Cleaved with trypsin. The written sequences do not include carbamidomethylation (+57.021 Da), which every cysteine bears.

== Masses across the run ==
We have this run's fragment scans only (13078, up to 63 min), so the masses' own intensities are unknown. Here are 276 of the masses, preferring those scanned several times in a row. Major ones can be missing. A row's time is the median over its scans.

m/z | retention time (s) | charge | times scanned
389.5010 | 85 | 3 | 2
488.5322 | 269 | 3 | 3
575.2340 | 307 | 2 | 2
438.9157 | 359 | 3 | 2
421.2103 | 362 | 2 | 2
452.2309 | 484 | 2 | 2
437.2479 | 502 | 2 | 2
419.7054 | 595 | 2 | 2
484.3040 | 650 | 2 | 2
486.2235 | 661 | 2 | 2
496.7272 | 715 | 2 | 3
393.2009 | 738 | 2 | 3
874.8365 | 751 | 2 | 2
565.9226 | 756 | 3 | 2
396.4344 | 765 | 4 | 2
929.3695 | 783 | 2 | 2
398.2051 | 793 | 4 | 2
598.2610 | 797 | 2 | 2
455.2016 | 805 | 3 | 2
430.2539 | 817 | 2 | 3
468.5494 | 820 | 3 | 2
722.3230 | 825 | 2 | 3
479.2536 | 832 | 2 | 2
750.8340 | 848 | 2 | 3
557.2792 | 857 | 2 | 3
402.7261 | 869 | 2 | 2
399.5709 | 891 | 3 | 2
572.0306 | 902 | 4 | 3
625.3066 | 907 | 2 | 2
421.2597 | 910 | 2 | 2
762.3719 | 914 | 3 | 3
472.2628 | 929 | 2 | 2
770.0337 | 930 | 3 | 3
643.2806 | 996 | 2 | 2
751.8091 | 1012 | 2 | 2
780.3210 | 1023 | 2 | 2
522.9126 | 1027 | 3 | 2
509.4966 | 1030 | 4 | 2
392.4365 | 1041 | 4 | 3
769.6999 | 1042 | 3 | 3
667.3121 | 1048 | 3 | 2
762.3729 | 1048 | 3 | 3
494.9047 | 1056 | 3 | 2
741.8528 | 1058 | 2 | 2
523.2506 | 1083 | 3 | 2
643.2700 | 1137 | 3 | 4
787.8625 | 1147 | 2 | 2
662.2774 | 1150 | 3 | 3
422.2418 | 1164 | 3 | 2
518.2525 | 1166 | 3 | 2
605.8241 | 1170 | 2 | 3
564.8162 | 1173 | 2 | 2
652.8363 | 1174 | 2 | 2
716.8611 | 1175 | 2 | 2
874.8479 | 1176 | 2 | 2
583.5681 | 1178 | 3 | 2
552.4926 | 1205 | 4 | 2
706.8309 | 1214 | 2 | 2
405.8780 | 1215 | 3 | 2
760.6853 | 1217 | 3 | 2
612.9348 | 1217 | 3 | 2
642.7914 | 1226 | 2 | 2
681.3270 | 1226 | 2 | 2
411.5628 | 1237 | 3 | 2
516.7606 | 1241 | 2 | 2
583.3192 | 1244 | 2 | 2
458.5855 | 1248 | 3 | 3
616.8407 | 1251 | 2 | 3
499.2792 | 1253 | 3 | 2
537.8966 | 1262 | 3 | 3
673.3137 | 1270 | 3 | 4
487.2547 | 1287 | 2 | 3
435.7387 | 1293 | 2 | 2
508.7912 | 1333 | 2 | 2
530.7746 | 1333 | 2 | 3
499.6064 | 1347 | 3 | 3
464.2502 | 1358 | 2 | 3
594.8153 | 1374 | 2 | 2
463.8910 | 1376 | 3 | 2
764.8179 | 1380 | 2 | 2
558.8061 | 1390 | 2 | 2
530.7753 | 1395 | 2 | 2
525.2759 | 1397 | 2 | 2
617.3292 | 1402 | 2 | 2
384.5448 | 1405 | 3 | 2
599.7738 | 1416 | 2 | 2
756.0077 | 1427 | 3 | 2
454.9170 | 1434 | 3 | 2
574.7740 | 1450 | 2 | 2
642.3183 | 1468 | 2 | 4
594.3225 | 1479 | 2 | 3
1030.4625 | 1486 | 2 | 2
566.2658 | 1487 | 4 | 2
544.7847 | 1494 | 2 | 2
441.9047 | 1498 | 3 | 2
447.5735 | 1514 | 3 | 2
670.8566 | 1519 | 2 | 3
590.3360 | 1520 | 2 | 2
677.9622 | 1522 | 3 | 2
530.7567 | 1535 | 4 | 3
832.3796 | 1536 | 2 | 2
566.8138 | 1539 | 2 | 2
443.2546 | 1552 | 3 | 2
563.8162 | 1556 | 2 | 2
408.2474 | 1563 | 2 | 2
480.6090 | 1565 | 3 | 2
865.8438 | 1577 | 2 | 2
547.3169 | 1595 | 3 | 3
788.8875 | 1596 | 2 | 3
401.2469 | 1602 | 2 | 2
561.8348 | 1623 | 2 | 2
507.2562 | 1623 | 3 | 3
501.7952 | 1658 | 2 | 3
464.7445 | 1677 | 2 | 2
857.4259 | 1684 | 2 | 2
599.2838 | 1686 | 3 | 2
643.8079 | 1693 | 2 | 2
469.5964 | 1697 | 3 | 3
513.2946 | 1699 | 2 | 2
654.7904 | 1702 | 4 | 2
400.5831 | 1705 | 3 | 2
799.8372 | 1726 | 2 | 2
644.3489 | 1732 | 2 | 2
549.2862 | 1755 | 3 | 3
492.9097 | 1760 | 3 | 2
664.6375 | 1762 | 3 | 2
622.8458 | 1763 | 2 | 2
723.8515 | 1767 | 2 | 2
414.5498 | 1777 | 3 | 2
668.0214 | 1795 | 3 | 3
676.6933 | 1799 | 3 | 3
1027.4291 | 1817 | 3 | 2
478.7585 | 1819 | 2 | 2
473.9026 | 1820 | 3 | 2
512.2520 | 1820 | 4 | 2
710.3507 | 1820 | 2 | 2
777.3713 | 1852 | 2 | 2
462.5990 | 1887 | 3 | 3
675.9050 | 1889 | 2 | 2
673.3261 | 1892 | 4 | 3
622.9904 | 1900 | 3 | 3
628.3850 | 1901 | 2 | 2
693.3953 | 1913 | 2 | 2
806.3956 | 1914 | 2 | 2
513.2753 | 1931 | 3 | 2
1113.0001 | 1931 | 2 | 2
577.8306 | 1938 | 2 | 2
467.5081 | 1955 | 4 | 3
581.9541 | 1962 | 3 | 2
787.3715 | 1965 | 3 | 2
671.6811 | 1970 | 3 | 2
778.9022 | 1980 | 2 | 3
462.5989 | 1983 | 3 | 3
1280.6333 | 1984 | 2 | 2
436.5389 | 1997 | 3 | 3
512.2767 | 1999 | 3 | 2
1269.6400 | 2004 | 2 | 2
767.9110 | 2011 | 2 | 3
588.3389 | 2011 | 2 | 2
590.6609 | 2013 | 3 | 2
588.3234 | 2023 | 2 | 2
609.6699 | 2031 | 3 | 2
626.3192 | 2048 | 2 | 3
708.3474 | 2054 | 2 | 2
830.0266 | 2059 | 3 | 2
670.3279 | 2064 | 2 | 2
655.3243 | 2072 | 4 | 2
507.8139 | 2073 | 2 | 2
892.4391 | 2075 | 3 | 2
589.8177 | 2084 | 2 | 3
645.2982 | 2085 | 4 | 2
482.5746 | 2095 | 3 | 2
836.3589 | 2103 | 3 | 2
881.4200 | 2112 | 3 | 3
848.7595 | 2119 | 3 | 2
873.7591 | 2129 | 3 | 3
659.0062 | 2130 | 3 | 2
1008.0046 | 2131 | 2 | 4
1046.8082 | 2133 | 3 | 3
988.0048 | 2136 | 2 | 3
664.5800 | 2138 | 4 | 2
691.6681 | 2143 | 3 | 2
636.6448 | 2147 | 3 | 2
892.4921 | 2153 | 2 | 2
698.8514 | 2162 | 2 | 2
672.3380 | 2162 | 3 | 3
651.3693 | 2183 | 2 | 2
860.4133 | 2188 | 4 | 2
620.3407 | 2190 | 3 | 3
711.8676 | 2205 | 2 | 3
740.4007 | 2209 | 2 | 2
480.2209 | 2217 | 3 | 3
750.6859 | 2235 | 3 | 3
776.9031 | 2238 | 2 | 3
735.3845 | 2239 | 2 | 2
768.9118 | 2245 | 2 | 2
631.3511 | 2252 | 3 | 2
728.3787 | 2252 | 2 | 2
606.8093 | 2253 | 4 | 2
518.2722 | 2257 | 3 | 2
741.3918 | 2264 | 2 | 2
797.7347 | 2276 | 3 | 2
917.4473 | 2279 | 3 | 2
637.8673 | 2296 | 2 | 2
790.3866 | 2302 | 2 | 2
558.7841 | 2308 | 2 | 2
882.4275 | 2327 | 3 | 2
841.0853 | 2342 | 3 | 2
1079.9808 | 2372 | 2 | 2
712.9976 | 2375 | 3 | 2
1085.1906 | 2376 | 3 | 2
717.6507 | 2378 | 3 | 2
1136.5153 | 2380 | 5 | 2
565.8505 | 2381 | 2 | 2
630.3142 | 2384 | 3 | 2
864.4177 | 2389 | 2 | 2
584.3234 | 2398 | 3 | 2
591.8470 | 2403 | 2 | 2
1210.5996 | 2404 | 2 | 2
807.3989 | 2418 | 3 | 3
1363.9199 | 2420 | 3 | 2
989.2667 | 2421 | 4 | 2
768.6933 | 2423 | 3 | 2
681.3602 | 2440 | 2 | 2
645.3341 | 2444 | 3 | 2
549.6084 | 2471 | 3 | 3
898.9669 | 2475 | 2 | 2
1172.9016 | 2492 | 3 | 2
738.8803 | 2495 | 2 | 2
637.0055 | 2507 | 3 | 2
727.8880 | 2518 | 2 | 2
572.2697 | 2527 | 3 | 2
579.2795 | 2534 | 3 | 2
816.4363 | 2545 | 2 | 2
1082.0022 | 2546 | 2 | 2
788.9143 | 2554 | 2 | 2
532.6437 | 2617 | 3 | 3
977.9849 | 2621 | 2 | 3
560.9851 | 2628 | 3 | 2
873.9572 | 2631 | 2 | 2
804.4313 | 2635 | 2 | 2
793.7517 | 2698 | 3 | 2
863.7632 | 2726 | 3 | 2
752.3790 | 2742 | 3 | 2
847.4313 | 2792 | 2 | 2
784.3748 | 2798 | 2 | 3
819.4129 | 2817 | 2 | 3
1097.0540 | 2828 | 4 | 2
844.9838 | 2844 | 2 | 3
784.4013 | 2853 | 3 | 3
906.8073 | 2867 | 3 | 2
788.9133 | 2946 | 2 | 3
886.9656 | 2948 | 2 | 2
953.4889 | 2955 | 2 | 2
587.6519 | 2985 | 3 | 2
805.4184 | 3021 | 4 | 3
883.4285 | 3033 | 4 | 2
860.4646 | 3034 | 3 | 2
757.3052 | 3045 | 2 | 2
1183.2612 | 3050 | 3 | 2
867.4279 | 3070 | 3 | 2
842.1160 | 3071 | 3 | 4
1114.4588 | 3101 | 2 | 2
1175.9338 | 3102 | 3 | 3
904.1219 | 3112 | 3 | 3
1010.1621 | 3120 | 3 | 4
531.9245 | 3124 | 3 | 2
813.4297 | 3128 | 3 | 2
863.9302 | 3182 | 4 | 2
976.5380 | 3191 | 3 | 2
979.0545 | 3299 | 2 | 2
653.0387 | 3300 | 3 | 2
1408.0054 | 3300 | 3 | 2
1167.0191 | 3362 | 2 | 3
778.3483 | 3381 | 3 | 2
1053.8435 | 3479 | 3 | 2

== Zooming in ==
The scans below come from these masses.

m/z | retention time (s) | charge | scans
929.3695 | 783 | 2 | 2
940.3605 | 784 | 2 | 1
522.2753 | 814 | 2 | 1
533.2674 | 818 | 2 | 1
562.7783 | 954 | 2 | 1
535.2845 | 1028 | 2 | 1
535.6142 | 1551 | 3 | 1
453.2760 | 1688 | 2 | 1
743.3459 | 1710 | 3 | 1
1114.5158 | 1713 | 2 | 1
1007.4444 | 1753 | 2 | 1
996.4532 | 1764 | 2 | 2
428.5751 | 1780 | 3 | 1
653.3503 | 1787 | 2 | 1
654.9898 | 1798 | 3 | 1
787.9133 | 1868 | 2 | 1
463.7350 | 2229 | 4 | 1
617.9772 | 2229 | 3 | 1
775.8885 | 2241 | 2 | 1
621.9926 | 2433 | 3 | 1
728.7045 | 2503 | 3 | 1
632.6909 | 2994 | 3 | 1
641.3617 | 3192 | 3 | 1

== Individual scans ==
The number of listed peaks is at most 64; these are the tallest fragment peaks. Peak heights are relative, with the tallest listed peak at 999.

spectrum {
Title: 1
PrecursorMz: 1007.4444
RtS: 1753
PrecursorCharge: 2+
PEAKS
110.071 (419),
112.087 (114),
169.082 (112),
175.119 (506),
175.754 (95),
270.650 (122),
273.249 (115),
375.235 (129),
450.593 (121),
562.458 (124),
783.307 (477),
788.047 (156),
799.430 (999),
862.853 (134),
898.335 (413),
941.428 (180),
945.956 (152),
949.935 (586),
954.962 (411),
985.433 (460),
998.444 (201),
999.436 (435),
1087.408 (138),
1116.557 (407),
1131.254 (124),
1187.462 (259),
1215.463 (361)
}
What each peak is:
- 110.07: imm. H
- 112.09: imm. R-NH3
- 175.12: y1
- 375.24: y3
- 783.31: b6
- 799.43: y7
- 898.34: b7
- 998.44: prec-H2O²⁺
- 1116.56: y10
- 1187.46: a10
- 1215.46: b10
Peptide: DFVHFDDTSEPPTETVR with a sodium ion in place of a proton (+21.982 Da); the site is not settled
Reliability: uncertain, 40%
Close rivals: another sequence or form (uncertain, 60%)

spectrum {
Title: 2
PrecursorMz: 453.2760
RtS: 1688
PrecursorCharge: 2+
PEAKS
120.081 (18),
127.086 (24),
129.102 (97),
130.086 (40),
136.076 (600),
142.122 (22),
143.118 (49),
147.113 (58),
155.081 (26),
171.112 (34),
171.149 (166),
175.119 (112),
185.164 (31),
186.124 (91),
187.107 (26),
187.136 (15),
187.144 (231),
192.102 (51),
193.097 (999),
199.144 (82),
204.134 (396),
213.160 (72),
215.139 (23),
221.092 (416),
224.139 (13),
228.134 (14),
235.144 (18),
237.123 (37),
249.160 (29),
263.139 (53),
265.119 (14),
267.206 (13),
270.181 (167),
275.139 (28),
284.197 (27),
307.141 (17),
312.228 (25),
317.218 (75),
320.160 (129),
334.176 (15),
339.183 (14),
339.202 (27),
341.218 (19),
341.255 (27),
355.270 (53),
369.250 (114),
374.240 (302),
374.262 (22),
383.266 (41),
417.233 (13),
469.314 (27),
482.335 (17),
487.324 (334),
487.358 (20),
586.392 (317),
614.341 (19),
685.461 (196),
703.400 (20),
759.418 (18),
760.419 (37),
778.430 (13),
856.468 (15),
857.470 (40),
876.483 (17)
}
What each peak is:
- 129.10: y1-H2O
- 130.09: y1-NH3
- 136.08: imm. Y
- 143.12: internal-LG-CO
- 147.11: y1
- 171.11: internal-LG
- 171.15: internal-VV-CO
- 185.16: internal-VL-CO
- 186.12: y2-H2O
- 187.11: y2-NH3
- 193.10: a2
- 199.14: internal-VV
- 204.13: y2
- 213.16: internal-VL
- 221.09: b2
- 228.13: internal-GIG
- 235.14: internal-YV-CO
- 263.14: internal-YV
- 270.18: internal-VLG
- 284.20: internal-LGI
- 312.23: internal-VVL
- 317.22: y3
- 320.16: b3
- 341.22: internal-LGIG
- 369.25: internal-VVLG
- 374.24: y4
- 383.27: internal-VLGI
- 487.32: y5
- 586.39: y6
- 685.46: y7
Peptide: GYVVLGIGK
Reliability: secure, 99%
Close rivals: n/a

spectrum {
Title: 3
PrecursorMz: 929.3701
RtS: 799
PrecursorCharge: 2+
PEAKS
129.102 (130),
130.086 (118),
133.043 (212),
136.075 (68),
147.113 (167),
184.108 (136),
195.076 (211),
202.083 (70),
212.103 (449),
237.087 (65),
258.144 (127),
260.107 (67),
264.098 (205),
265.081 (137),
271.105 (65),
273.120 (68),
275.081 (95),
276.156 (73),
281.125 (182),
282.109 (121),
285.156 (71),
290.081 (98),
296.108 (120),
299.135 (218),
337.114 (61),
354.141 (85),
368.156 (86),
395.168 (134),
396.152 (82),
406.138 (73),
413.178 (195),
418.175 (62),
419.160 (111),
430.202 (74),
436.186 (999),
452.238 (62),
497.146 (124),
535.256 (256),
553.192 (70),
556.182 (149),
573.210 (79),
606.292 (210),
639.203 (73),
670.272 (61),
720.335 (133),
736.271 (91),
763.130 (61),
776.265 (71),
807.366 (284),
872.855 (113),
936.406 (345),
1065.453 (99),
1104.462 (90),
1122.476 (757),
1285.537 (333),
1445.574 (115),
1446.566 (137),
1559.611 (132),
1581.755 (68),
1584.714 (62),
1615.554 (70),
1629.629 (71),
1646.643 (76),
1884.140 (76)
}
What each peak is:
- 129.10: y1-H2O
- 130.09: y1-NH3
- 133.04: imm. C(cam)
- 136.08: imm. Y
- 147.11: y1
- 184.11: a2
- 195.08: b2-NH3
- 202.08: internal-SN
- 212.10: b2
- 258.14: y2-H2O
- 260.11: internal-VC
- 273.12: internal-SNA
- 275.08: internal-NC
- 276.16: y2
- 281.13: b3-H2O
- 282.11: b3-NH3
- 285.16: internal-NAV
- 290.08: internal-CE
- 299.14: b3
- 395.17: b4-H2O
- 396.15: b4-NH3
- 413.18: b4
- 418.18: y3-H2O
- 419.16: y3-NH3
- 436.19: y3
- 535.26: y4
- 556.18: b5-NH3
- 573.21: b5
- 606.29: y5
- 720.34: y6
- 736.27: b6
- 776.27: b7-NH3
- 807.37: y7
- 936.41: y8
- 1065.45: y9
- 1104.46: y10-H2O
- 1122.48: y10
- 1285.54: y11
- 1445.57: y12
- 1446.57: y12 iso1
- 1559.61: y13
- 1629.63: y14-NH3
- 1646.64: y14
Peptide: NPSNCYGEESNAVCEK
Reliability: secure, 99%
Close rivals: n/a

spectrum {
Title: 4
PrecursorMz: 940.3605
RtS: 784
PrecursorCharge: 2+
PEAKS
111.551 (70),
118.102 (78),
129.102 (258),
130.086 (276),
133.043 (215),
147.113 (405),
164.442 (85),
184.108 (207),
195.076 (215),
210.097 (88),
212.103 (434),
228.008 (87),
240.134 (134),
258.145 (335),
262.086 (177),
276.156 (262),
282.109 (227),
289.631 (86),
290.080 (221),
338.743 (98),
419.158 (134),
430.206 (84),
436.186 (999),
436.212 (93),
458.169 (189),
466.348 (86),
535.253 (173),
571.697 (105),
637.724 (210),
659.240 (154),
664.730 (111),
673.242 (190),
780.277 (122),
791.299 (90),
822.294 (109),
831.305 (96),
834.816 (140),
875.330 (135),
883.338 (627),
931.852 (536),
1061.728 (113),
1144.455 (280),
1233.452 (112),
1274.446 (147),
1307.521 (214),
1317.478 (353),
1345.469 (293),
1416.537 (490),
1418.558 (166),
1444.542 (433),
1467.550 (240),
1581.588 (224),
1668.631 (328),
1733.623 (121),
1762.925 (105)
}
Compared with scan 3, this peptide measures about 21.98 Da heavier. The peaks in common include that scan's b2, y1, y2, y3 and y4. Shifted by that mass: scan 3's y10 to 1144.46, y11 to 1307.52, y12 to 1467.55, y13 to 1581.59, y14 to 1668.63.
What each peak is:
- 129.10: y1-H2O
- 130.09: y1-NH3
- 133.04: imm. C(cam)
- 147.11: y1
- 184.11: a2
- 195.08: b2-NH3
- 212.10: b2
- 258.15: y2-H2O
- 262.09: internal-CE-CO
- 276.16: y2
- 282.11: b3-NH3
- 290.08: internal-CE
- 419.16: y3-NH3
- 436.19: y3
- 535.25: y4
- 791.30: y13²⁺
- 834.82: y14²⁺
- 883.34: y15²⁺
- 931.85: prec-NH3²⁺
- 1144.46: y10
- 1274.45: b11
- 1307.52: y11
- 1317.48: a12
- 1345.47: b12
- 1416.54: a13
- 1444.54: b13
- 1467.55: y12
- 1581.59: y13
- 1668.63: y14
- 1733.62: b15
Peptide: NPSNCYGEESNAVCEK, carrying a sodium ion in place of a proton (+21.982 Da) at an undetermined site
Reliability: probable, 90%
Close rivals: n/a

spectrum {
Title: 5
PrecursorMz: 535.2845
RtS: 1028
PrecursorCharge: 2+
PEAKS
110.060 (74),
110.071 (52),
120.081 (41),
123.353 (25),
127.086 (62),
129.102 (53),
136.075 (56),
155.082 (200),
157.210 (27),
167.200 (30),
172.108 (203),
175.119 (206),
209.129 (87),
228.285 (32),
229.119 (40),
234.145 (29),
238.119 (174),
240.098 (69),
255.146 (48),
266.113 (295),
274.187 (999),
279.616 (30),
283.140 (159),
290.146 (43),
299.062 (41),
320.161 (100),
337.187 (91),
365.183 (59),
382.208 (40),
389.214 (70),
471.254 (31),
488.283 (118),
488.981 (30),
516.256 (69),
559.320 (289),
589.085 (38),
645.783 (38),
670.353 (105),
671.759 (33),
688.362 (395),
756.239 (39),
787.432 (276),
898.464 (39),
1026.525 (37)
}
What each peak is:
- 127.09: a1
- 155.08: b1
- 175.12: y1
- 229.12: internal-VE
- 255.15: a2
- 266.11: b2-NH3
- 274.19: y2
- 283.14: b2
- 365.18: b3-NH3
- 382.21: b3
- 389.21: y3
- 471.25: y4-NH3
- 488.28: y4
- 559.32: y5
- 670.35: y6-H2O
- 688.36: y6
- 787.43: y7
- 898.46: y8-NH3
Peptide: (+26)-QQVEAVDVR
Reliability: probable, 90%
Close rivals: n/a

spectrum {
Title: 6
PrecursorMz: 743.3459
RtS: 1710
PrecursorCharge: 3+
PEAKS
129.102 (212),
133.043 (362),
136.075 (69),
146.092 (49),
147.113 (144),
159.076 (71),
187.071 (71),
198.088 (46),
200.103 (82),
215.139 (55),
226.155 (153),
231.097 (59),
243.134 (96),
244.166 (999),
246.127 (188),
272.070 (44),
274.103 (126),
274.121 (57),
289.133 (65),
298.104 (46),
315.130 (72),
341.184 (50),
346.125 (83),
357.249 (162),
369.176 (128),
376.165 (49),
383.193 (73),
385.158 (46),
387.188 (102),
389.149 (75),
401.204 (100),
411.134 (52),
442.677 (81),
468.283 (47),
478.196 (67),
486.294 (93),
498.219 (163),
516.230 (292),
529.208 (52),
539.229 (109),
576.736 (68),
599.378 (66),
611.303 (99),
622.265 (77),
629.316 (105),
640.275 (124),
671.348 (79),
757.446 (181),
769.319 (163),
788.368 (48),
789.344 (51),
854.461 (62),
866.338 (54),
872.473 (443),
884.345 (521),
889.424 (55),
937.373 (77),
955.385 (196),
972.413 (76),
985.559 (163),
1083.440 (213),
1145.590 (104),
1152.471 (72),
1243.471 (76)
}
What each peak is:
- 129.10: y1-H2O
- 133.04: imm. C(cam)
- 136.08: imm. Y
- 147.11: y1
- 159.08: internal-GT
- 187.07: internal-DA
- 200.10: internal-AQ
- 215.14: internal-TI
- 226.16: y2-H2O
- 231.10: internal-TE
- 243.13: internal-IE
- 244.17: y2
- 246.13: internal-CI-CO
- 274.10: internal-DGT
- 274.12: internal-CI
- 289.13: b2
- 315.13: internal-DAQ
- 346.13: internal-TED
- 357.25: y3
- 376.17: b3
- 387.19: internal-IDGT
- 389.15: internal-CID
- 401.20: internal-GTIE
- 411.13: internal-CSY
- 442.68: b7²⁺
- 468.28: y4-H2O
- 478.20: b8²⁺
- 486.29: y4
- 539.23: b4
- 599.38: y5
- 622.27: b5-H2O
- 640.28: b5
- 757.45: y7
- 769.32: b6
- 854.46: y8-H2O
- 866.34: b7-H2O
- 872.47: y8
- 884.35: b7
- 937.37: b8-H2O
- 955.39: b8
- 985.56: y9
- 1083.44: b9
- 1145.59: y10
- 1243.47: b10
Peptide: KCSYTEDAQCIDGTIEIPK
Reliability: secure, 99%
Close rivals: n/a

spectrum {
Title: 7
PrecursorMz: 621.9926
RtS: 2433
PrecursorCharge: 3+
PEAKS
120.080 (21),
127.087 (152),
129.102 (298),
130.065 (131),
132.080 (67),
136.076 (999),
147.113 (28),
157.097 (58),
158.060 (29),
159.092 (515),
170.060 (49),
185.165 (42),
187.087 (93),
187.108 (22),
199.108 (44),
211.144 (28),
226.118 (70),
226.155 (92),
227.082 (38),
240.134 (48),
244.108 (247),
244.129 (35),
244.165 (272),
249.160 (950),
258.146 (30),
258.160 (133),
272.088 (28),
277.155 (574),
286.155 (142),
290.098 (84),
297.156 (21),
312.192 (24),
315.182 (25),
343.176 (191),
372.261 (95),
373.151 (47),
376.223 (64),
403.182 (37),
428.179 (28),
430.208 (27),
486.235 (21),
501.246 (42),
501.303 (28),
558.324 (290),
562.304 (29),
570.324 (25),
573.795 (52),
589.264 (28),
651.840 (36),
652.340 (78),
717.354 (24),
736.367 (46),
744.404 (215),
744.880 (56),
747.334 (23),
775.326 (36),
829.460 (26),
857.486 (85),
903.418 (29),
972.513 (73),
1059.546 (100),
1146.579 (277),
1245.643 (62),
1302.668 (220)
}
What each peak is:
- 129.10: y1-H2O
- 136.08: imm. Y
- 147.11: y1
- 157.10: internal-GV
- 159.09: imm. W
- 187.11: internal-VS
- 226.12: internal-GVS-H2O
- 226.16: y2-H2O
- 240.13: internal-EK-H2O
- 244.11: internal-WG
- 244.13: internal-GVS
- 244.17: y2
- 249.16: a2
- 258.15: internal-EK
- 258.16: internal-VW-CO
- 272.09: internal-SSD-H2O
- 277.16: b2
- 286.16: internal-VW
- 290.10: internal-SSD
- 343.18: internal-VWG
- 372.26: y3
- 373.15: internal-WGE
- 376.22: b3
- 403.18: internal-SSDL
- 430.21: internal-WGVS
- 486.24: internal-LWGE
- 501.25: internal-WGEK
- 501.30: y4
- 558.32: y5
- 562.30: b4
- 573.80: y10²⁺
- 651.84: y12²⁺
- 736.37: y13-NH3²⁺
- 744.40: y6
- 744.88: y13²⁺
- 857.49: y7
- 972.51: y8
- 1059.55: y9
- 1146.58: y10
- 1245.64: y11
- 1302.67: y12
Peptide: YLVWGVSSDLWGEKPK
Reliability: secure, 99%
Close rivals: n/a

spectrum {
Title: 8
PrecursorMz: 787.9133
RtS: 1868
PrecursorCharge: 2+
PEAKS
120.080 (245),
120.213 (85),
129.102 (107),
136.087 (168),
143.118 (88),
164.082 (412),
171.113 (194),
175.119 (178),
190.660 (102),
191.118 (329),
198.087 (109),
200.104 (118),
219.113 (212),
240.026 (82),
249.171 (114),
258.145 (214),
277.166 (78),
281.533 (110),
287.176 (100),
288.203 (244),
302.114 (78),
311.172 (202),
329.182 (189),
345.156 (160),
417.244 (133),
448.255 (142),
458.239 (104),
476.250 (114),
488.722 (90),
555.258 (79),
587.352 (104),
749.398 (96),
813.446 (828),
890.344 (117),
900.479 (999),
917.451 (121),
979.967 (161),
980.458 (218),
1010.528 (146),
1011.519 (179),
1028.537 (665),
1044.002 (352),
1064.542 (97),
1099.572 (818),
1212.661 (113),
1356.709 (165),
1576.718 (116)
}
What each peak is:
- 120.08: imm. F
- 143.12: internal-GL-CO
- 171.11: internal-GL
- 175.12: y1
- 191.12: a2
- 200.10: internal-AQ
- 219.11: b2
- 258.15: internal-SGL
- 288.20: y2
- 329.18: internal-SGLA
- 345.16: b4-H2O
- 417.24: y3
- 448.26: a5
- 458.24: b5-H2O
- 476.25: b5
- 587.35: y5
- 813.45: y7
- 900.48: y8
- 1010.53: y9-H2O
- 1011.52: y9-NH3
- 1028.54: y9
- 1099.57: y10
- 1212.66: y11
- 1356.71: y13
Peptide: AFSGLAQSPEAVELR
Reliability: secure, 99%
Close rivals: n/a

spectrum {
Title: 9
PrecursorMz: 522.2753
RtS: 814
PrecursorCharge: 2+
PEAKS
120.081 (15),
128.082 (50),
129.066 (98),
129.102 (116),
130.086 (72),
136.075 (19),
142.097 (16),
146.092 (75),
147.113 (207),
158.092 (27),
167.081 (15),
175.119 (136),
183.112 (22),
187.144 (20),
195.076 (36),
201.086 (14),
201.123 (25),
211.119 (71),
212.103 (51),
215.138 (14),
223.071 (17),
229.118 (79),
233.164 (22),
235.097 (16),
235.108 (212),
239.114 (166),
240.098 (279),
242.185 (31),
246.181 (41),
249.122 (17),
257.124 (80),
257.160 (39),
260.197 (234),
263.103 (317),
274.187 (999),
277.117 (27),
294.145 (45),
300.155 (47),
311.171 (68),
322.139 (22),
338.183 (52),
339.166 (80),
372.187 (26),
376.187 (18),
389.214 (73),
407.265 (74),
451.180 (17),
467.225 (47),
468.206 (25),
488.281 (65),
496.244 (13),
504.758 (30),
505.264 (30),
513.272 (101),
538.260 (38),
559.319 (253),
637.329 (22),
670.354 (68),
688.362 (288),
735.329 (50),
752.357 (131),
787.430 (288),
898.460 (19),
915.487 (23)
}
Relative to scan 5, the neutral mass is about 26.02 Da lighter. Shared peaks include scan 5's y1, y2, y3, y4, y5, y6 and y7. Shifted by that mass: scan 5's b2 to 257.12.
What each peak is:
- 158.09: y1-NH3
- 175.12: y1
- 201.09: internal-EA
- 201.12: internal-VE-CO
- 229.12: internal-VE
- 239.11: b2-H2O
- 240.10: b2-NH3
- 257.12: b2
- 257.16: y2-NH3
- 274.19: y2
- 300.16: internal-VEA
- 338.18: b3-H2O
- 339.17: b3-NH3
- 372.19: y3-NH3
- 389.21: y3
- 467.23: b4-H2O
- 468.21: b4-NH3
- 488.28: y4
- 513.27: prec-H2O²⁺
- 538.26: b5-H2O
- 559.32: y5
- 637.33: b6-H2O
- 670.35: y6-H2O
- 688.36: y6
- 752.36: b7-H2O
- 787.43: y7
- 898.46: y8-NH3
- 915.49: y8
Peptide: QQVEAVDVR
Reliability: secure, 99%
Close rivals: n/a

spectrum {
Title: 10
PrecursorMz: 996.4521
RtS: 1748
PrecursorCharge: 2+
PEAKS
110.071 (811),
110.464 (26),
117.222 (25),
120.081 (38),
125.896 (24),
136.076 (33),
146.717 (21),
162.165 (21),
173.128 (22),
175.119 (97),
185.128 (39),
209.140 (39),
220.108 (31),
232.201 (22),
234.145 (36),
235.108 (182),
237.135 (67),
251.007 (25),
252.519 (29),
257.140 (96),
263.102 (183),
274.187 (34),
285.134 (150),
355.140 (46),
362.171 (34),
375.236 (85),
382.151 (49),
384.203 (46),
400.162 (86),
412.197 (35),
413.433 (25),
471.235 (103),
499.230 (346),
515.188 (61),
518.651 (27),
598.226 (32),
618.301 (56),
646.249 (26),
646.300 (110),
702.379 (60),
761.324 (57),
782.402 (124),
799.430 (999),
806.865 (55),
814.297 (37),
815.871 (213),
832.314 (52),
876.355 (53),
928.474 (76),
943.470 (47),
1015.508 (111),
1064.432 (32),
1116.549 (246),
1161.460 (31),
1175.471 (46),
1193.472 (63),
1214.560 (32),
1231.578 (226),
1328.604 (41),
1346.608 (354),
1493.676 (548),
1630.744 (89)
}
What each peak is:
- 110.07: imm. H
- 120.08: imm. F
- 175.12: y1
- 209.14: internal-VH-CO
- 235.11: a2
- 237.14: internal-VH
- 257.14: internal-HF-CO
- 263.10: b2
- 274.19: y2
- 285.13: internal-HF
- 362.17: b3
- 375.24: y3
- 384.20: internal-FVH
- 400.16: internal-HFD
- 471.24: a4
- 499.23: b4
- 515.19: internal-HFDD
- 618.30: a5
- 646.30: b5
- 702.38: y6
- 761.32: b6
- 782.40: y7-NH3
- 799.43: y7
- 806.87: y14-H2O²⁺
- 815.87: y14²⁺
- 876.36: b7
- 928.47: y8
- 1015.51: y9
- 1064.43: b9
- 1116.55: y10
- 1175.47: b10-H2O
- 1193.47: b10
- 1214.56: y11-NH3
- 1231.58: y11
- 1328.60: y12-H2O
- 1346.61: y12
- 1493.68: y13
- 1630.74: y14
Peptide: DFVHFDDTSEPPTETVR
Reliability: secure, 99%
Close rivals: n/a

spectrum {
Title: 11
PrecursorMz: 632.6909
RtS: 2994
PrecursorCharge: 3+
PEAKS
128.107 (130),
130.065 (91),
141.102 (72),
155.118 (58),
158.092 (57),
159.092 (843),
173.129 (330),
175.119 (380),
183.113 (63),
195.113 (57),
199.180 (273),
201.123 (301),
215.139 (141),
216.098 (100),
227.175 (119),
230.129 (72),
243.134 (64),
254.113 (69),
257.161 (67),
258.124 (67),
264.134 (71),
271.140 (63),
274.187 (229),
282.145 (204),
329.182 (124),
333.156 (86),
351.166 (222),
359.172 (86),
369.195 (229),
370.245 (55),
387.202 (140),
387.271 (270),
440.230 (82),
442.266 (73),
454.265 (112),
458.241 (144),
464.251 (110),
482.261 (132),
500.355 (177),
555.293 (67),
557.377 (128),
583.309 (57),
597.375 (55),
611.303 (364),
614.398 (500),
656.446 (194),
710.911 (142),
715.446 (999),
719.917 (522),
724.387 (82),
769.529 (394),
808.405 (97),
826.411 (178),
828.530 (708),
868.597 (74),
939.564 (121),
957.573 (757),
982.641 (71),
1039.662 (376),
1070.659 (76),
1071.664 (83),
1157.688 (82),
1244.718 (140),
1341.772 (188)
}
What each peak is:
- 158.09: y1-NH3
- 159.09: imm. W
- 173.13: a2
- 175.12: y1
- 183.11: b2-H2O
- 195.11: internal-PP
- 201.12: b2
- 215.14: internal-LT
- 216.10: internal-TN
- 230.13: internal-WA-CO
- 243.13: internal-IE
- 257.16: y2-NH3
- 258.12: internal-WA
- 264.13: internal-PPS-H2O
- 274.19: y2
- 282.15: internal-PPS
- 329.18: internal-LTN
- 359.17: internal-TWA
- 369.20: b3-H2O
- 370.25: y3-NH3
- 387.20: b3
- 387.27: y3
- 440.23: b4-H2O
- 442.27: internal-LTNL
- 458.24: b4
- 482.26: internal-PPSSI
- 500.36: y4
- 555.29: b5
- 597.38: y5-NH3
- 611.30: internal-PPSSIE
- 614.40: y5
- 710.91: y13-H2O²⁺
- 715.45: y6
- 719.92: y13²⁺
- 808.41: b8-H2O
- 826.41: b8
- 828.53: y7
- 939.56: y8-H2O
- 957.57: y8
- 1070.66: y9
- 1071.66: y9 iso1
- 1157.69: y10
- 1244.72: y11
- 1341.77: y12
Peptide: VTWAPPSSIELTNLLVR
Reliability: secure, 99%
Close rivals: n/a
Probably mixed in: LLGNVLVVVLAR, 2+, precursor 633.42. Ions: b2 227.18, y5 557.38, y6 656.45, y7 769.53, y8 868.60, y9 982.64, y10 1039.66

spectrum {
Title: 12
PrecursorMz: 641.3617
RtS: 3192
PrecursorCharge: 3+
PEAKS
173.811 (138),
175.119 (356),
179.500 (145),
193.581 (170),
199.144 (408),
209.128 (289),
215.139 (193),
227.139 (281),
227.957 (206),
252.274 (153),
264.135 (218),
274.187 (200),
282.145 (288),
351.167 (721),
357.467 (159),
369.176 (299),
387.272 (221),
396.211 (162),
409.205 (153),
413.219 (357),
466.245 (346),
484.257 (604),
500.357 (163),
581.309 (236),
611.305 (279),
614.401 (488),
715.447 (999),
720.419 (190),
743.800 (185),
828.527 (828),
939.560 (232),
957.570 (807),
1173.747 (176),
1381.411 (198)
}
Against scan 11, the neutral mass is about 26.01 Da heavier. Recurring here: scan 11's y1, y2, y3, y4, y5, y6, y7 and y8. Shifted by that mass: that scan's b2 to 227.14, b3 to 413.22, b4 to 484.26, b5 to 581.31.
What each peak is:
- 175.12: y1
- 199.14: a2
- 209.13: b2-H2O
- 215.14: internal-LT
- 227.14: b2
- 264.14: internal-PPS-H2O
- 274.19: y2
- 282.15: internal-PPS
- 369.18: internal-PPSS
- 387.27: y3
- 413.22: b3
- 466.25: b4-H2O
- 484.26: b4
- 500.36: y4
- 581.31: b5
- 611.31: internal-PPSSIE
- 614.40: y5
- 715.45: y6
- 828.53: y7
- 939.56: y8-H2O
- 957.57: y8
Peptide: (+26)-VTWAPPSSIELTNLLVR
Reliability: probable, 85%
Close rivals: another sequence or form (outside chance, 15%)

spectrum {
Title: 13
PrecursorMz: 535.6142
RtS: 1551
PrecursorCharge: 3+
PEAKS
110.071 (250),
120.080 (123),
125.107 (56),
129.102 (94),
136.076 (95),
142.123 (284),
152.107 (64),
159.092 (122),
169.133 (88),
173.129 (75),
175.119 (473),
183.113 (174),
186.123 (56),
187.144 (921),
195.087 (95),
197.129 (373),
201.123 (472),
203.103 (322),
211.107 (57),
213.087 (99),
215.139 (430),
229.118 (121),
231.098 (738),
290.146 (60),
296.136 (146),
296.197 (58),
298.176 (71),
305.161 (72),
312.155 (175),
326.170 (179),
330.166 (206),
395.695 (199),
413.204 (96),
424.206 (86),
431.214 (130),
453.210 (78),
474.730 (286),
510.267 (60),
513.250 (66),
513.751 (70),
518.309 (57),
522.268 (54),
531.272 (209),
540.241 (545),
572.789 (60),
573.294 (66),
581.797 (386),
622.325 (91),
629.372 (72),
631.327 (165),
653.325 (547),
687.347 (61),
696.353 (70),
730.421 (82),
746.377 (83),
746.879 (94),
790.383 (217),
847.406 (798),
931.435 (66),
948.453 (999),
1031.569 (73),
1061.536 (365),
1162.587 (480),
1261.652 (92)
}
What each peak is:
- 110.07: imm. H
- 136.08: imm. Y
- 173.13: internal-VT-CO
- 175.12: y1
- 183.11: internal-VT-H2O
- 187.14: a2
- 195.09: internal-GH
- 197.13: b2-H2O
- 201.12: internal-VT
- 203.10: internal-TE-CO
- 211.11: internal-EV-H2O
- 213.09: internal-TE-H2O
- 215.14: b2
- 229.12: internal-EV
- 231.10: internal-TE
- 290.15: y2
- 296.14: internal-TGH
- 312.16: internal-TEV-H2O
- 326.17: b3-H2O
- 330.17: internal-TEV
- 395.70: y6²⁺
- 424.21: y7²⁺
- 431.21: internal-TEVT
- 453.21: y3
- 474.73: y8²⁺
- 522.27: y9-H2O²⁺
- 531.27: y9²⁺
- 540.24: y4
- 572.79: y10-H2O²⁺
- 573.29: y10-H2O²⁺ iso1
- 581.80: y10²⁺
- 622.33: y11-H2O²⁺
- 631.33: y11²⁺
- 653.33: y5
- 746.38: y13²⁺
- 746.88: y13²⁺ iso1
- 790.38: y6
- 847.41: y7
- 931.44: y8-NH3
- 948.45: y8
- 1061.54: y9
- 1162.59: y10
- 1261.65: y11
Peptide: ITEVTLTGHISYDR
Reliability: secure, 99%
Close rivals: n/a

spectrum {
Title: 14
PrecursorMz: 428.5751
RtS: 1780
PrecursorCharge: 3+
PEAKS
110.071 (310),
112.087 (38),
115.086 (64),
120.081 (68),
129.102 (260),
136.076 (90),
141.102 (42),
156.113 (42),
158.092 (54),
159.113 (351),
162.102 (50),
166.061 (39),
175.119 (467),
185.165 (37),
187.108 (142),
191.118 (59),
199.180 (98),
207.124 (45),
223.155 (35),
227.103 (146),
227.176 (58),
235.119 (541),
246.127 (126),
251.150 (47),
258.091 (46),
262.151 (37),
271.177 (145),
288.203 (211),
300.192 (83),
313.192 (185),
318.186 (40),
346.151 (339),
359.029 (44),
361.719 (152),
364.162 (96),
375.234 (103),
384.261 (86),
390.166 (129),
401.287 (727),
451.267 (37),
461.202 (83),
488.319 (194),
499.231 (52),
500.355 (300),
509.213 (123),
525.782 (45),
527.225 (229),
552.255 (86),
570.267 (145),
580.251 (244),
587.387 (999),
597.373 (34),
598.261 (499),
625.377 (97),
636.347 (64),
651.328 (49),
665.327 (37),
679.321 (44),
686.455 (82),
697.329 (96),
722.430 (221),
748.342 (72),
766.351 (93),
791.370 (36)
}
What each peak is:
- 110.07: imm. H
- 112.09: imm. R-NH3
- 136.08: imm. Y
- 158.09: y1-NH3
- 159.11: internal-VS-CO
- 175.12: y1
- 187.11: internal-VS
- 199.18: internal-LL-CO
- 207.12: a2
- 227.10: internal-PE
- 227.18: internal-LL
- 235.12: b2
- 271.18: y2-NH3
- 288.20: y2
- 300.19: internal-SVL
- 346.15: b3-H2O
- 364.16: b3
- 384.26: y3-NH3
- 390.17: internal-PEY
- 401.29: y3
- 461.20: internal-PEYA
- 499.23: a4
- 500.36: y4
- 509.21: b4-H2O
- 527.23: b4
- 570.27: a5
- 580.25: b5-H2O
- 587.39: y5
- 598.26: b5
- 679.32: b6-H2O
- 686.46: y6
- 697.33: b6
- 766.35: b7-H2O
Peptide: HPEYAVSVLLR
Reliability: secure, 99%
Close rivals: n/a
Probably mixed in: LKEVLHADSGPCLPHLLSR, 5+, precursor 429.24. Ions: y2 262.15, y3 375.23, y4 488.32, y5 625.38, y6 722.43

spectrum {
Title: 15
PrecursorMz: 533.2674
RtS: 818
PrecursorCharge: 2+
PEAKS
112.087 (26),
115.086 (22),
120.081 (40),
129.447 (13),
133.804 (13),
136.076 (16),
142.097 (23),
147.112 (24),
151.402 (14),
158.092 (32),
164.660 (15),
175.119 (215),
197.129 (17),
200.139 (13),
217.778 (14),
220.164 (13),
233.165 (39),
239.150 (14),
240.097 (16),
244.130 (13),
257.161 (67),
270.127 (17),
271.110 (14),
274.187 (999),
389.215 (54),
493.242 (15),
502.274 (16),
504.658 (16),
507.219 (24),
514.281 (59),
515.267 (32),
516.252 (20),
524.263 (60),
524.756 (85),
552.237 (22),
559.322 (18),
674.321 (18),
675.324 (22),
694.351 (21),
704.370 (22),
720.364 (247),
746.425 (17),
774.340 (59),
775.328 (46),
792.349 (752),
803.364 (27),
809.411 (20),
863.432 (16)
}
Relative to scan 9, this peptide measures about 21.98 Da heavier. Shared peaks include that scan's y1, y2, y3 and y5. Shifted by that mass: scan 9's y7 to 809.41.
What each peak is:
- 112.09: imm. R-NH3
- 158.09: y1-NH3
- 175.12: y1
- 240.10: b2-NH3
- 257.16: y2-NH3
- 274.19: y2
- 389.22: y3
- 507.22: b4
- 524.26: prec-H2O²⁺
- 524.76: prec-NH3²⁺
- 559.32: y5
- 774.34: b7-H2O
- 775.33: b7-NH3
- 792.35: b7
- 809.41: y7
Peptide: QQVEAVDVR and a sodium ion in place of a proton (+21.982 Da), position not fixed by the fragments
Reliability: probable, 90%
Close rivals: n/a

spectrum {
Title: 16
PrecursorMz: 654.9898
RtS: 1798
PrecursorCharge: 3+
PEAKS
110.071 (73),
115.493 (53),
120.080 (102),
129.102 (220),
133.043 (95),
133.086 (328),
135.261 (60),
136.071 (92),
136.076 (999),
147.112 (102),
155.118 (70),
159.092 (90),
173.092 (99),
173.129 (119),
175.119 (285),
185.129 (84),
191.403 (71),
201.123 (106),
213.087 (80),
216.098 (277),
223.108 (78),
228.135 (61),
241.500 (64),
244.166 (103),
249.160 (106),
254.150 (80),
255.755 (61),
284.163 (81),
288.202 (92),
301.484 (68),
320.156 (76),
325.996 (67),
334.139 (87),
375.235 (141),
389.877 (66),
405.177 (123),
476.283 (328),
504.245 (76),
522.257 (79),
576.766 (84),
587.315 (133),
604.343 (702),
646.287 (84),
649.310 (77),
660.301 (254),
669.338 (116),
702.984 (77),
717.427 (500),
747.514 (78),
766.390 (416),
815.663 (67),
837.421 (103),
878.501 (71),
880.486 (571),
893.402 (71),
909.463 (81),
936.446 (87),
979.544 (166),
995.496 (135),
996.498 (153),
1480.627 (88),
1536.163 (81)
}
What each peak is:
- 133.04: imm. C(cam)
- 136.08: imm. Y
- 173.09: internal-TA
- 173.13: internal-VT-CO
- 175.12: y1
- 201.12: internal-VT
- 223.11: a2
- 288.20: y2
- 334.14: b3-H2O
- 375.24: y3
- 405.18: b4-H2O
- 476.28: y4
- 504.25: b5-H2O
- 522.26: b5
- 587.32: y5-NH3
- 604.34: y5
- 649.31: prec-NH3³⁺
- 717.43: y6
- 880.49: y7
- 979.54: y8
Peptide: YSTAVTGSGCVYIQTSLR
Reliability: secure, 99%
Close rivals: n/a

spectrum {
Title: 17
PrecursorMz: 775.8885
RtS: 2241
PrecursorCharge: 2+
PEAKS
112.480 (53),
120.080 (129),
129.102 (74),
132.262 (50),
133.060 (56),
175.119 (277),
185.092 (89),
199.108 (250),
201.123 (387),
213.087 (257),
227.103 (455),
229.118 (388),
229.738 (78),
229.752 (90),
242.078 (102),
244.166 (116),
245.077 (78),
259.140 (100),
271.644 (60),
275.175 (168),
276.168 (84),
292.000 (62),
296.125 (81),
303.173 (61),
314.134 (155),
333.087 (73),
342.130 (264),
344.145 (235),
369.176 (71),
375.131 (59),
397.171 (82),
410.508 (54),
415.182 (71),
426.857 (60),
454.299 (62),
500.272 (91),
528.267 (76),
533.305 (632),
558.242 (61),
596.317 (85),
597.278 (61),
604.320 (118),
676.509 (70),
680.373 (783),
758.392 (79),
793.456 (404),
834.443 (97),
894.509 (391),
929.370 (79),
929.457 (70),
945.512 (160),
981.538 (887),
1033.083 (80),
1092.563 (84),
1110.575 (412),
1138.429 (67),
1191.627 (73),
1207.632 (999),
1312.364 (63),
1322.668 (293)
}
What each peak is:
- 120.08: imm. F
- 175.12: y1
- 185.09: internal-DP-CO
- 199.11: internal-PE-CO
- 201.12: a2
- 213.09: internal-DP
- 227.10: internal-PE
- 229.12: b2
- 245.08: internal-ED
- 259.14: y2-NH3
- 276.17: y2
- 296.13: internal-PES-H2O
- 314.13: internal-PES
- 342.13: internal-EDP
- 344.15: b3
- 415.18: internal-PEST
- 528.27: internal-PESTL
- 533.31: y5
- 604.32: y11²⁺
- 680.37: y6
- 793.46: y7
- 894.51: y8
- 981.54: y9
- 1092.56: y10-H2O
- 1110.58: y10
- 1207.63: y11
- 1322.67: y12
Peptide: VEDPESTLFGSITR
Reliability: secure, 99%
Close rivals: n/a

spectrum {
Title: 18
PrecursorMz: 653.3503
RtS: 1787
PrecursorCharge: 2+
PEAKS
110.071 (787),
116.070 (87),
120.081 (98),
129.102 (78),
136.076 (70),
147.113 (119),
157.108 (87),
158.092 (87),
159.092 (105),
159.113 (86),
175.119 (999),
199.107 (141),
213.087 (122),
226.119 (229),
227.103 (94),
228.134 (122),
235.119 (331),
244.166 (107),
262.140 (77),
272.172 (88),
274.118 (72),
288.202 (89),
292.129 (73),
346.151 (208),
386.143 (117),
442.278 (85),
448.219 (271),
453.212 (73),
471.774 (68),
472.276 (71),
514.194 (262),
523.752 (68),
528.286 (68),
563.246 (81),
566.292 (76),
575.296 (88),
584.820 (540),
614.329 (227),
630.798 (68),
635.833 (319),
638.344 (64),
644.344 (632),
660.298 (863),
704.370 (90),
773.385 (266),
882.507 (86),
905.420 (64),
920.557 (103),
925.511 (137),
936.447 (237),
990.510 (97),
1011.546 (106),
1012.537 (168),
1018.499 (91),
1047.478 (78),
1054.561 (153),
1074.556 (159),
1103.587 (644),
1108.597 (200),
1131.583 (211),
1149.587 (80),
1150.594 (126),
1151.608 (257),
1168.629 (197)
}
Against scan 14, this peptide measures about 21.98 Da heavier. The peaks in common include that scan's b2, y1 and y2. Shifted by that mass: that scan's b3 to 386.14.
What each peak is:
- 110.07: imm. H
- 136.08: imm. Y
- 157.11: y1-H2O
- 158.09: y1-NH3
- 175.12: y1
- 235.12: b2
- 288.20: y2
- 386.14: b3
- 453.21: b8²⁺
- 566.29: b10²⁺
- 584.82: y10²⁺
- 644.34: prec-H2O²⁺
- 905.42: b8
- 920.56: y8
- 1018.50: b9
- 1054.56: y9-NH3
- 1103.59: a10
- 1131.58: b10
- 1151.61: y10-NH3
- 1168.63: y10
Peptide: HPEYAVSVLLR, carrying a sodium ion in place of a proton (+21.982 Da) at an undetermined site
Reliability: probable, 90%
Close rivals: n/a

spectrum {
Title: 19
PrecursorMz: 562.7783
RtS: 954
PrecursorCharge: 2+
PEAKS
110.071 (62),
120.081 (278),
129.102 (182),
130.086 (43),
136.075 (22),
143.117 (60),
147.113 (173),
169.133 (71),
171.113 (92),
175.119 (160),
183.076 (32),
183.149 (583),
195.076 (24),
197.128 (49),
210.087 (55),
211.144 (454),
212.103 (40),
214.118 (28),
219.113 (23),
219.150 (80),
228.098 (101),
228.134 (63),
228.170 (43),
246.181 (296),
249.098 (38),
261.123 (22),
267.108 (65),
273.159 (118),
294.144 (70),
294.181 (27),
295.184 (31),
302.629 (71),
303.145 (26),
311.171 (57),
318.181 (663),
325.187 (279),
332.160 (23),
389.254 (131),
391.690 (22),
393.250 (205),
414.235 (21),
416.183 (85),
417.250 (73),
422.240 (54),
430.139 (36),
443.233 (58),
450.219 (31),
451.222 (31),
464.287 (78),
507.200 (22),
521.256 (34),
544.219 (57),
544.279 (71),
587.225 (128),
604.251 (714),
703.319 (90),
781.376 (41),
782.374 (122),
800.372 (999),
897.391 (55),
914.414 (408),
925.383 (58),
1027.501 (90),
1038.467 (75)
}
What each peak is:
- 169.13: internal-PV-CO
- 175.12: y1
- 183.15: a2
- 197.13: internal-PV
- 211.14: b2
- 212.10: internal-NP
- 228.13: internal-LN
- 294.18: internal-PVP
- 302.63: y5²⁺
- 311.17: internal-NPV
- 325.19: b3
- 422.24: b4
- 430.14: internal-PGCD
- 507.20: y4
- 587.23: y5-NH3
- 604.25: y5
- 703.32: y6
- 800.37: y7
- 897.39: y8-NH3
- 914.41: y8
- 1027.50: y9
Peptide: PLNPVPGCDR
Reliability: secure, 99%
Close rivals: n/a

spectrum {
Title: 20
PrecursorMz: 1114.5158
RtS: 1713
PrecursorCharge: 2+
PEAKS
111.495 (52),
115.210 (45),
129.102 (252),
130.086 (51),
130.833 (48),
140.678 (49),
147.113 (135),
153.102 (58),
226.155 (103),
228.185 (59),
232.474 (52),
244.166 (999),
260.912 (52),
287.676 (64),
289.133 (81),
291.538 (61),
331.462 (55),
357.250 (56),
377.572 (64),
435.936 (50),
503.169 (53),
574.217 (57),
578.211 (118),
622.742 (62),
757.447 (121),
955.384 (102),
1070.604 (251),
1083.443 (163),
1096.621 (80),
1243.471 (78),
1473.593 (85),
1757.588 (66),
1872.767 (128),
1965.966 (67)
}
Same neutral mass as scan 6, in a different charge state and at about the same time. Shared peaks include that scan's b2, b8, b9, b10, y1, y2, y3 and y7.
What each peak is:
- 129.10: y1-H2O
- 130.09: y1-NH3
- 147.11: y1
- 226.16: y2-H2O
- 244.17: y2
- 289.13: b2
- 357.25: y3
- 757.45: y7
- 955.38: b8
- 1083.44: b9
- 1243.47: b10
Peptide: KCSYTEDAQCIDGTIEIPK
Reliability: probable, 90%
Close rivals: n/a

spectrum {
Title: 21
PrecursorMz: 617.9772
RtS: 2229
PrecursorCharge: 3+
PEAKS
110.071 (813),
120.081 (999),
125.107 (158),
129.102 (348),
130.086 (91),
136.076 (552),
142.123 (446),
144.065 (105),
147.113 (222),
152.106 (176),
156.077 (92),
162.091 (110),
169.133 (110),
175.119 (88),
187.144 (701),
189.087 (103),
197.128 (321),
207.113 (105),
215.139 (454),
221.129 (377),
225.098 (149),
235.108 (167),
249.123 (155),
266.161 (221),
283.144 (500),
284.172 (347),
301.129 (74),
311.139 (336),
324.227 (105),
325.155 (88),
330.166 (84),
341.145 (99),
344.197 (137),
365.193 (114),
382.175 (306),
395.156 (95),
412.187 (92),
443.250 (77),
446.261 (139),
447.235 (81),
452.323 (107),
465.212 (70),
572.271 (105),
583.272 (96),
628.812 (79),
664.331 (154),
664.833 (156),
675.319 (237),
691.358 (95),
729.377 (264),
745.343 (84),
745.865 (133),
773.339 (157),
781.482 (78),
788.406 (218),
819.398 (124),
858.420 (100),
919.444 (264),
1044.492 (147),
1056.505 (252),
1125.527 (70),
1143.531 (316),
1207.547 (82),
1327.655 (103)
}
What each peak is:
- 110.07: imm. H
- 120.08: imm. F
- 129.10: y1-H2O
- 130.09: y1-NH3
- 136.08: imm. Y
- 147.11: y1
- 187.14: a2
- 197.13: b2-H2O
- 207.11: internal-YA-CO
- 215.14: b2
- 221.13: internal-TF-CO
- 225.10: internal-SH
- 235.11: internal-YA
- 249.12: internal-TF
- 266.16: y2-H2O
- 283.14: internal-FY-CO
- 284.17: y2
- 301.13: internal-YH
- 311.14: internal-FY
- 344.20: b3-H2O
- 382.18: internal-FYA
- 412.19: internal-TFY
- 447.24: y3
- 572.27: y9²⁺
- 628.81: y10²⁺
- 664.33: y11²⁺
- 664.83: y11²⁺ iso1
- 675.32: y5
- 745.87: y12²⁺
- 788.41: y6
- 819.40: y13²⁺
- 919.44: y7
- 1056.51: y8
- 1125.53: y9-H2O
- 1143.53: y9
- 1327.66: y11
Peptide: LTFYALSHMINNYHK
Reliability: secure, 99%
Close rivals: n/a

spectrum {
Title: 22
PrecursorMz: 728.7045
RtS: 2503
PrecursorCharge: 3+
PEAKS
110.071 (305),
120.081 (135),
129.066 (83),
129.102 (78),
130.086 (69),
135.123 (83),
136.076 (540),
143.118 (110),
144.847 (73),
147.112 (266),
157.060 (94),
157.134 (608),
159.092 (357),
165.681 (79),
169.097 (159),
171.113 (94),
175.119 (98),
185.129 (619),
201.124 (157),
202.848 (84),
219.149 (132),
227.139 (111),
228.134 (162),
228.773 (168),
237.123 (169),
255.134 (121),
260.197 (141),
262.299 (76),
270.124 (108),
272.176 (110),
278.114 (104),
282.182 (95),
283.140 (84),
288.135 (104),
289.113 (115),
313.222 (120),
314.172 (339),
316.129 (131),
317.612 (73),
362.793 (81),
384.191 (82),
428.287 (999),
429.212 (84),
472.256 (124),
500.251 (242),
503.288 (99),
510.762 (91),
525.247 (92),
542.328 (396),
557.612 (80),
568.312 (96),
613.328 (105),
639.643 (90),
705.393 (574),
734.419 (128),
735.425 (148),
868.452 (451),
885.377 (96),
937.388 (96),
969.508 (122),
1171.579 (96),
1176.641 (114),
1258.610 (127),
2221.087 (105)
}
What each peak is:
- 129.10: y1-H2O
- 130.09: y1-NH3
- 136.08: imm. Y
- 143.12: internal-LG-CO
- 147.11: y1
- 157.13: a2
- 159.09: imm. W
- 169.10: internal-PA
- 171.11: internal-LG
- 185.13: b2
- 201.12: internal-IS
- 228.13: internal-LGG
- 260.20: y2
- 278.11: internal-YN
- 282.18: internal-PAL
- 283.14: internal-NPA
- 288.14: internal-EW-CO
- 289.11: internal-SSGG
- 313.22: y3-H2O
- 314.17: b3
- 316.13: internal-EW
- 428.29: y4
- 429.21: internal-LEW
- 472.26: a4
- 500.25: b4
- 542.33: y5
- 613.33: b5
- 705.39: y6
- 868.45: y7
- 969.51: y8
Peptide: ALEWLGGISSGGSTYYNPALK
Reliability: secure, 99%
Close rivals: n/a

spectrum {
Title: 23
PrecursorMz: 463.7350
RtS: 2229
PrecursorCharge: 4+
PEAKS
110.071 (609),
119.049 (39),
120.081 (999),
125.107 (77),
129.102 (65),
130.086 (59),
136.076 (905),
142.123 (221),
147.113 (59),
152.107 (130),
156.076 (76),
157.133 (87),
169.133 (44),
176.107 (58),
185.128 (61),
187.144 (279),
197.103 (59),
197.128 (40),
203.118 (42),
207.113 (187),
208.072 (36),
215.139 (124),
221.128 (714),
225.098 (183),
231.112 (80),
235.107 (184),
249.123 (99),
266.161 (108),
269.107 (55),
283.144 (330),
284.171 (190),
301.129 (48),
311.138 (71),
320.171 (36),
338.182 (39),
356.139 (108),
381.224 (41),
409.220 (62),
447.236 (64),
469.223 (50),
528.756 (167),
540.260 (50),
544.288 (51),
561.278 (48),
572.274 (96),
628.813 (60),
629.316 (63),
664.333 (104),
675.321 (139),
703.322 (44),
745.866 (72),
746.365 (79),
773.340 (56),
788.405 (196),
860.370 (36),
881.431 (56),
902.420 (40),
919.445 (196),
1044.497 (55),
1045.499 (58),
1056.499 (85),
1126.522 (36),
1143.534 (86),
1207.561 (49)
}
Same neutral mass as scan 21, in a different charge state and at about the same time. The peaks in common include scan 21's y6, y7, y8, y9, y9²⁺, y10²⁺, y11²⁺ and y12²⁺.
What each peak is:
- 110.07: imm. H
- 120.08: imm. F
- 129.10: y1-H2O
- 130.09: y1-NH3
- 136.08: imm. Y
- 147.11: y1
- 157.13: internal-AL-CO
- 185.13: internal-AL
- 187.14: a2
- 197.10: internal-SH-CO
- 197.13: b2-H2O
- 207.11: internal-YA-CO
- 215.14: b2
- 221.13: internal-TF-CO
- 225.10: internal-SH
- 231.11: internal-TF-H2O
- 235.11: internal-YA
- 249.12: internal-TF
- 266.16: y2-H2O
- 269.11: internal-HM
- 283.14: internal-FY-CO
- 284.17: y2
- 301.13: internal-YH
- 311.14: internal-FY
- 320.17: internal-LSH-H2O
- 338.18: internal-LSH
- 356.14: internal-SHM
- 409.22: internal-ALSH
- 447.24: y3
- 469.22: internal-LSHM
- 528.76: y8²⁺
- 561.28: y4
- 572.27: y9²⁺
- 628.81: y10²⁺
- 629.32: y10²⁺ iso1
- 664.33: y11²⁺
- 675.32: y5
- 745.87: y12²⁺
- 746.37: y12²⁺ iso1
- 788.41: y6
- 902.42: y7-NH3
- 919.45: y7
- 1056.50: y8
- 1143.53: y9
Peptide: LTFYALSHMINNYHK
Reliability: secure, 99%
Close rivals: n/a

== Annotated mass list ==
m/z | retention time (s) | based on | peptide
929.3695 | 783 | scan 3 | NPSNCYGEESNAVCEK
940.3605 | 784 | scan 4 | NPSNCYGEESNAVCEK with a sodium ion in place of a proton (+21.982 Da) (unlocalised)
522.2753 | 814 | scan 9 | QQVEAVDVR
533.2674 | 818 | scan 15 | QQVEAVDVR with a sodium ion in place of a proton (+21.982 Da) (unlocalised)
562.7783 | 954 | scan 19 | PLNPVPGCDR
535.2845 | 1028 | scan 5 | (+26)-QQVEAVDVR
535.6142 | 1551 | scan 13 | ITEVTLTGHISYDR
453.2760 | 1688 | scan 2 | GYVVLGIGK
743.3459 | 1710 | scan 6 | KCSYTEDAQCIDGTIEIPK
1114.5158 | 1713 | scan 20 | KCSYTEDAQCIDGTIEIPK
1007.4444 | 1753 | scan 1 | DFVHFDDTSEPPTETVR with a sodium ion in place of a proton (+21.982 Da) (unlocalised) (only a guess)
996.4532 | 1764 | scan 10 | DFVHFDDTSEPPTETVR
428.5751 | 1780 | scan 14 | HPEYAVSVLLR
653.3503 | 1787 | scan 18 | HPEYAVSVLLR plus a sodium ion in place of a proton (+21.982 Da), site not determined
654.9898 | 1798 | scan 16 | YSTAVTGSGCVYIQTSLR
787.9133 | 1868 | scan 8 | AFSGLAQSPEAVELR
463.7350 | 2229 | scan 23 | LTFYALSHMINNYHK
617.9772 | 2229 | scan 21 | LTFYALSHMINNYHK
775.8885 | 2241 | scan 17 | VEDPESTLFGSITR
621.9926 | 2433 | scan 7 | YLVWGVSSDLWGEKPK
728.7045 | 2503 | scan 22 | ALEWLGGISSGGSTYYNPALK
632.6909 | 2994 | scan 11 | VTWAPPSSIELTNLLVR
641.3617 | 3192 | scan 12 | (+26)-VTWAPPSSIELTNLLVR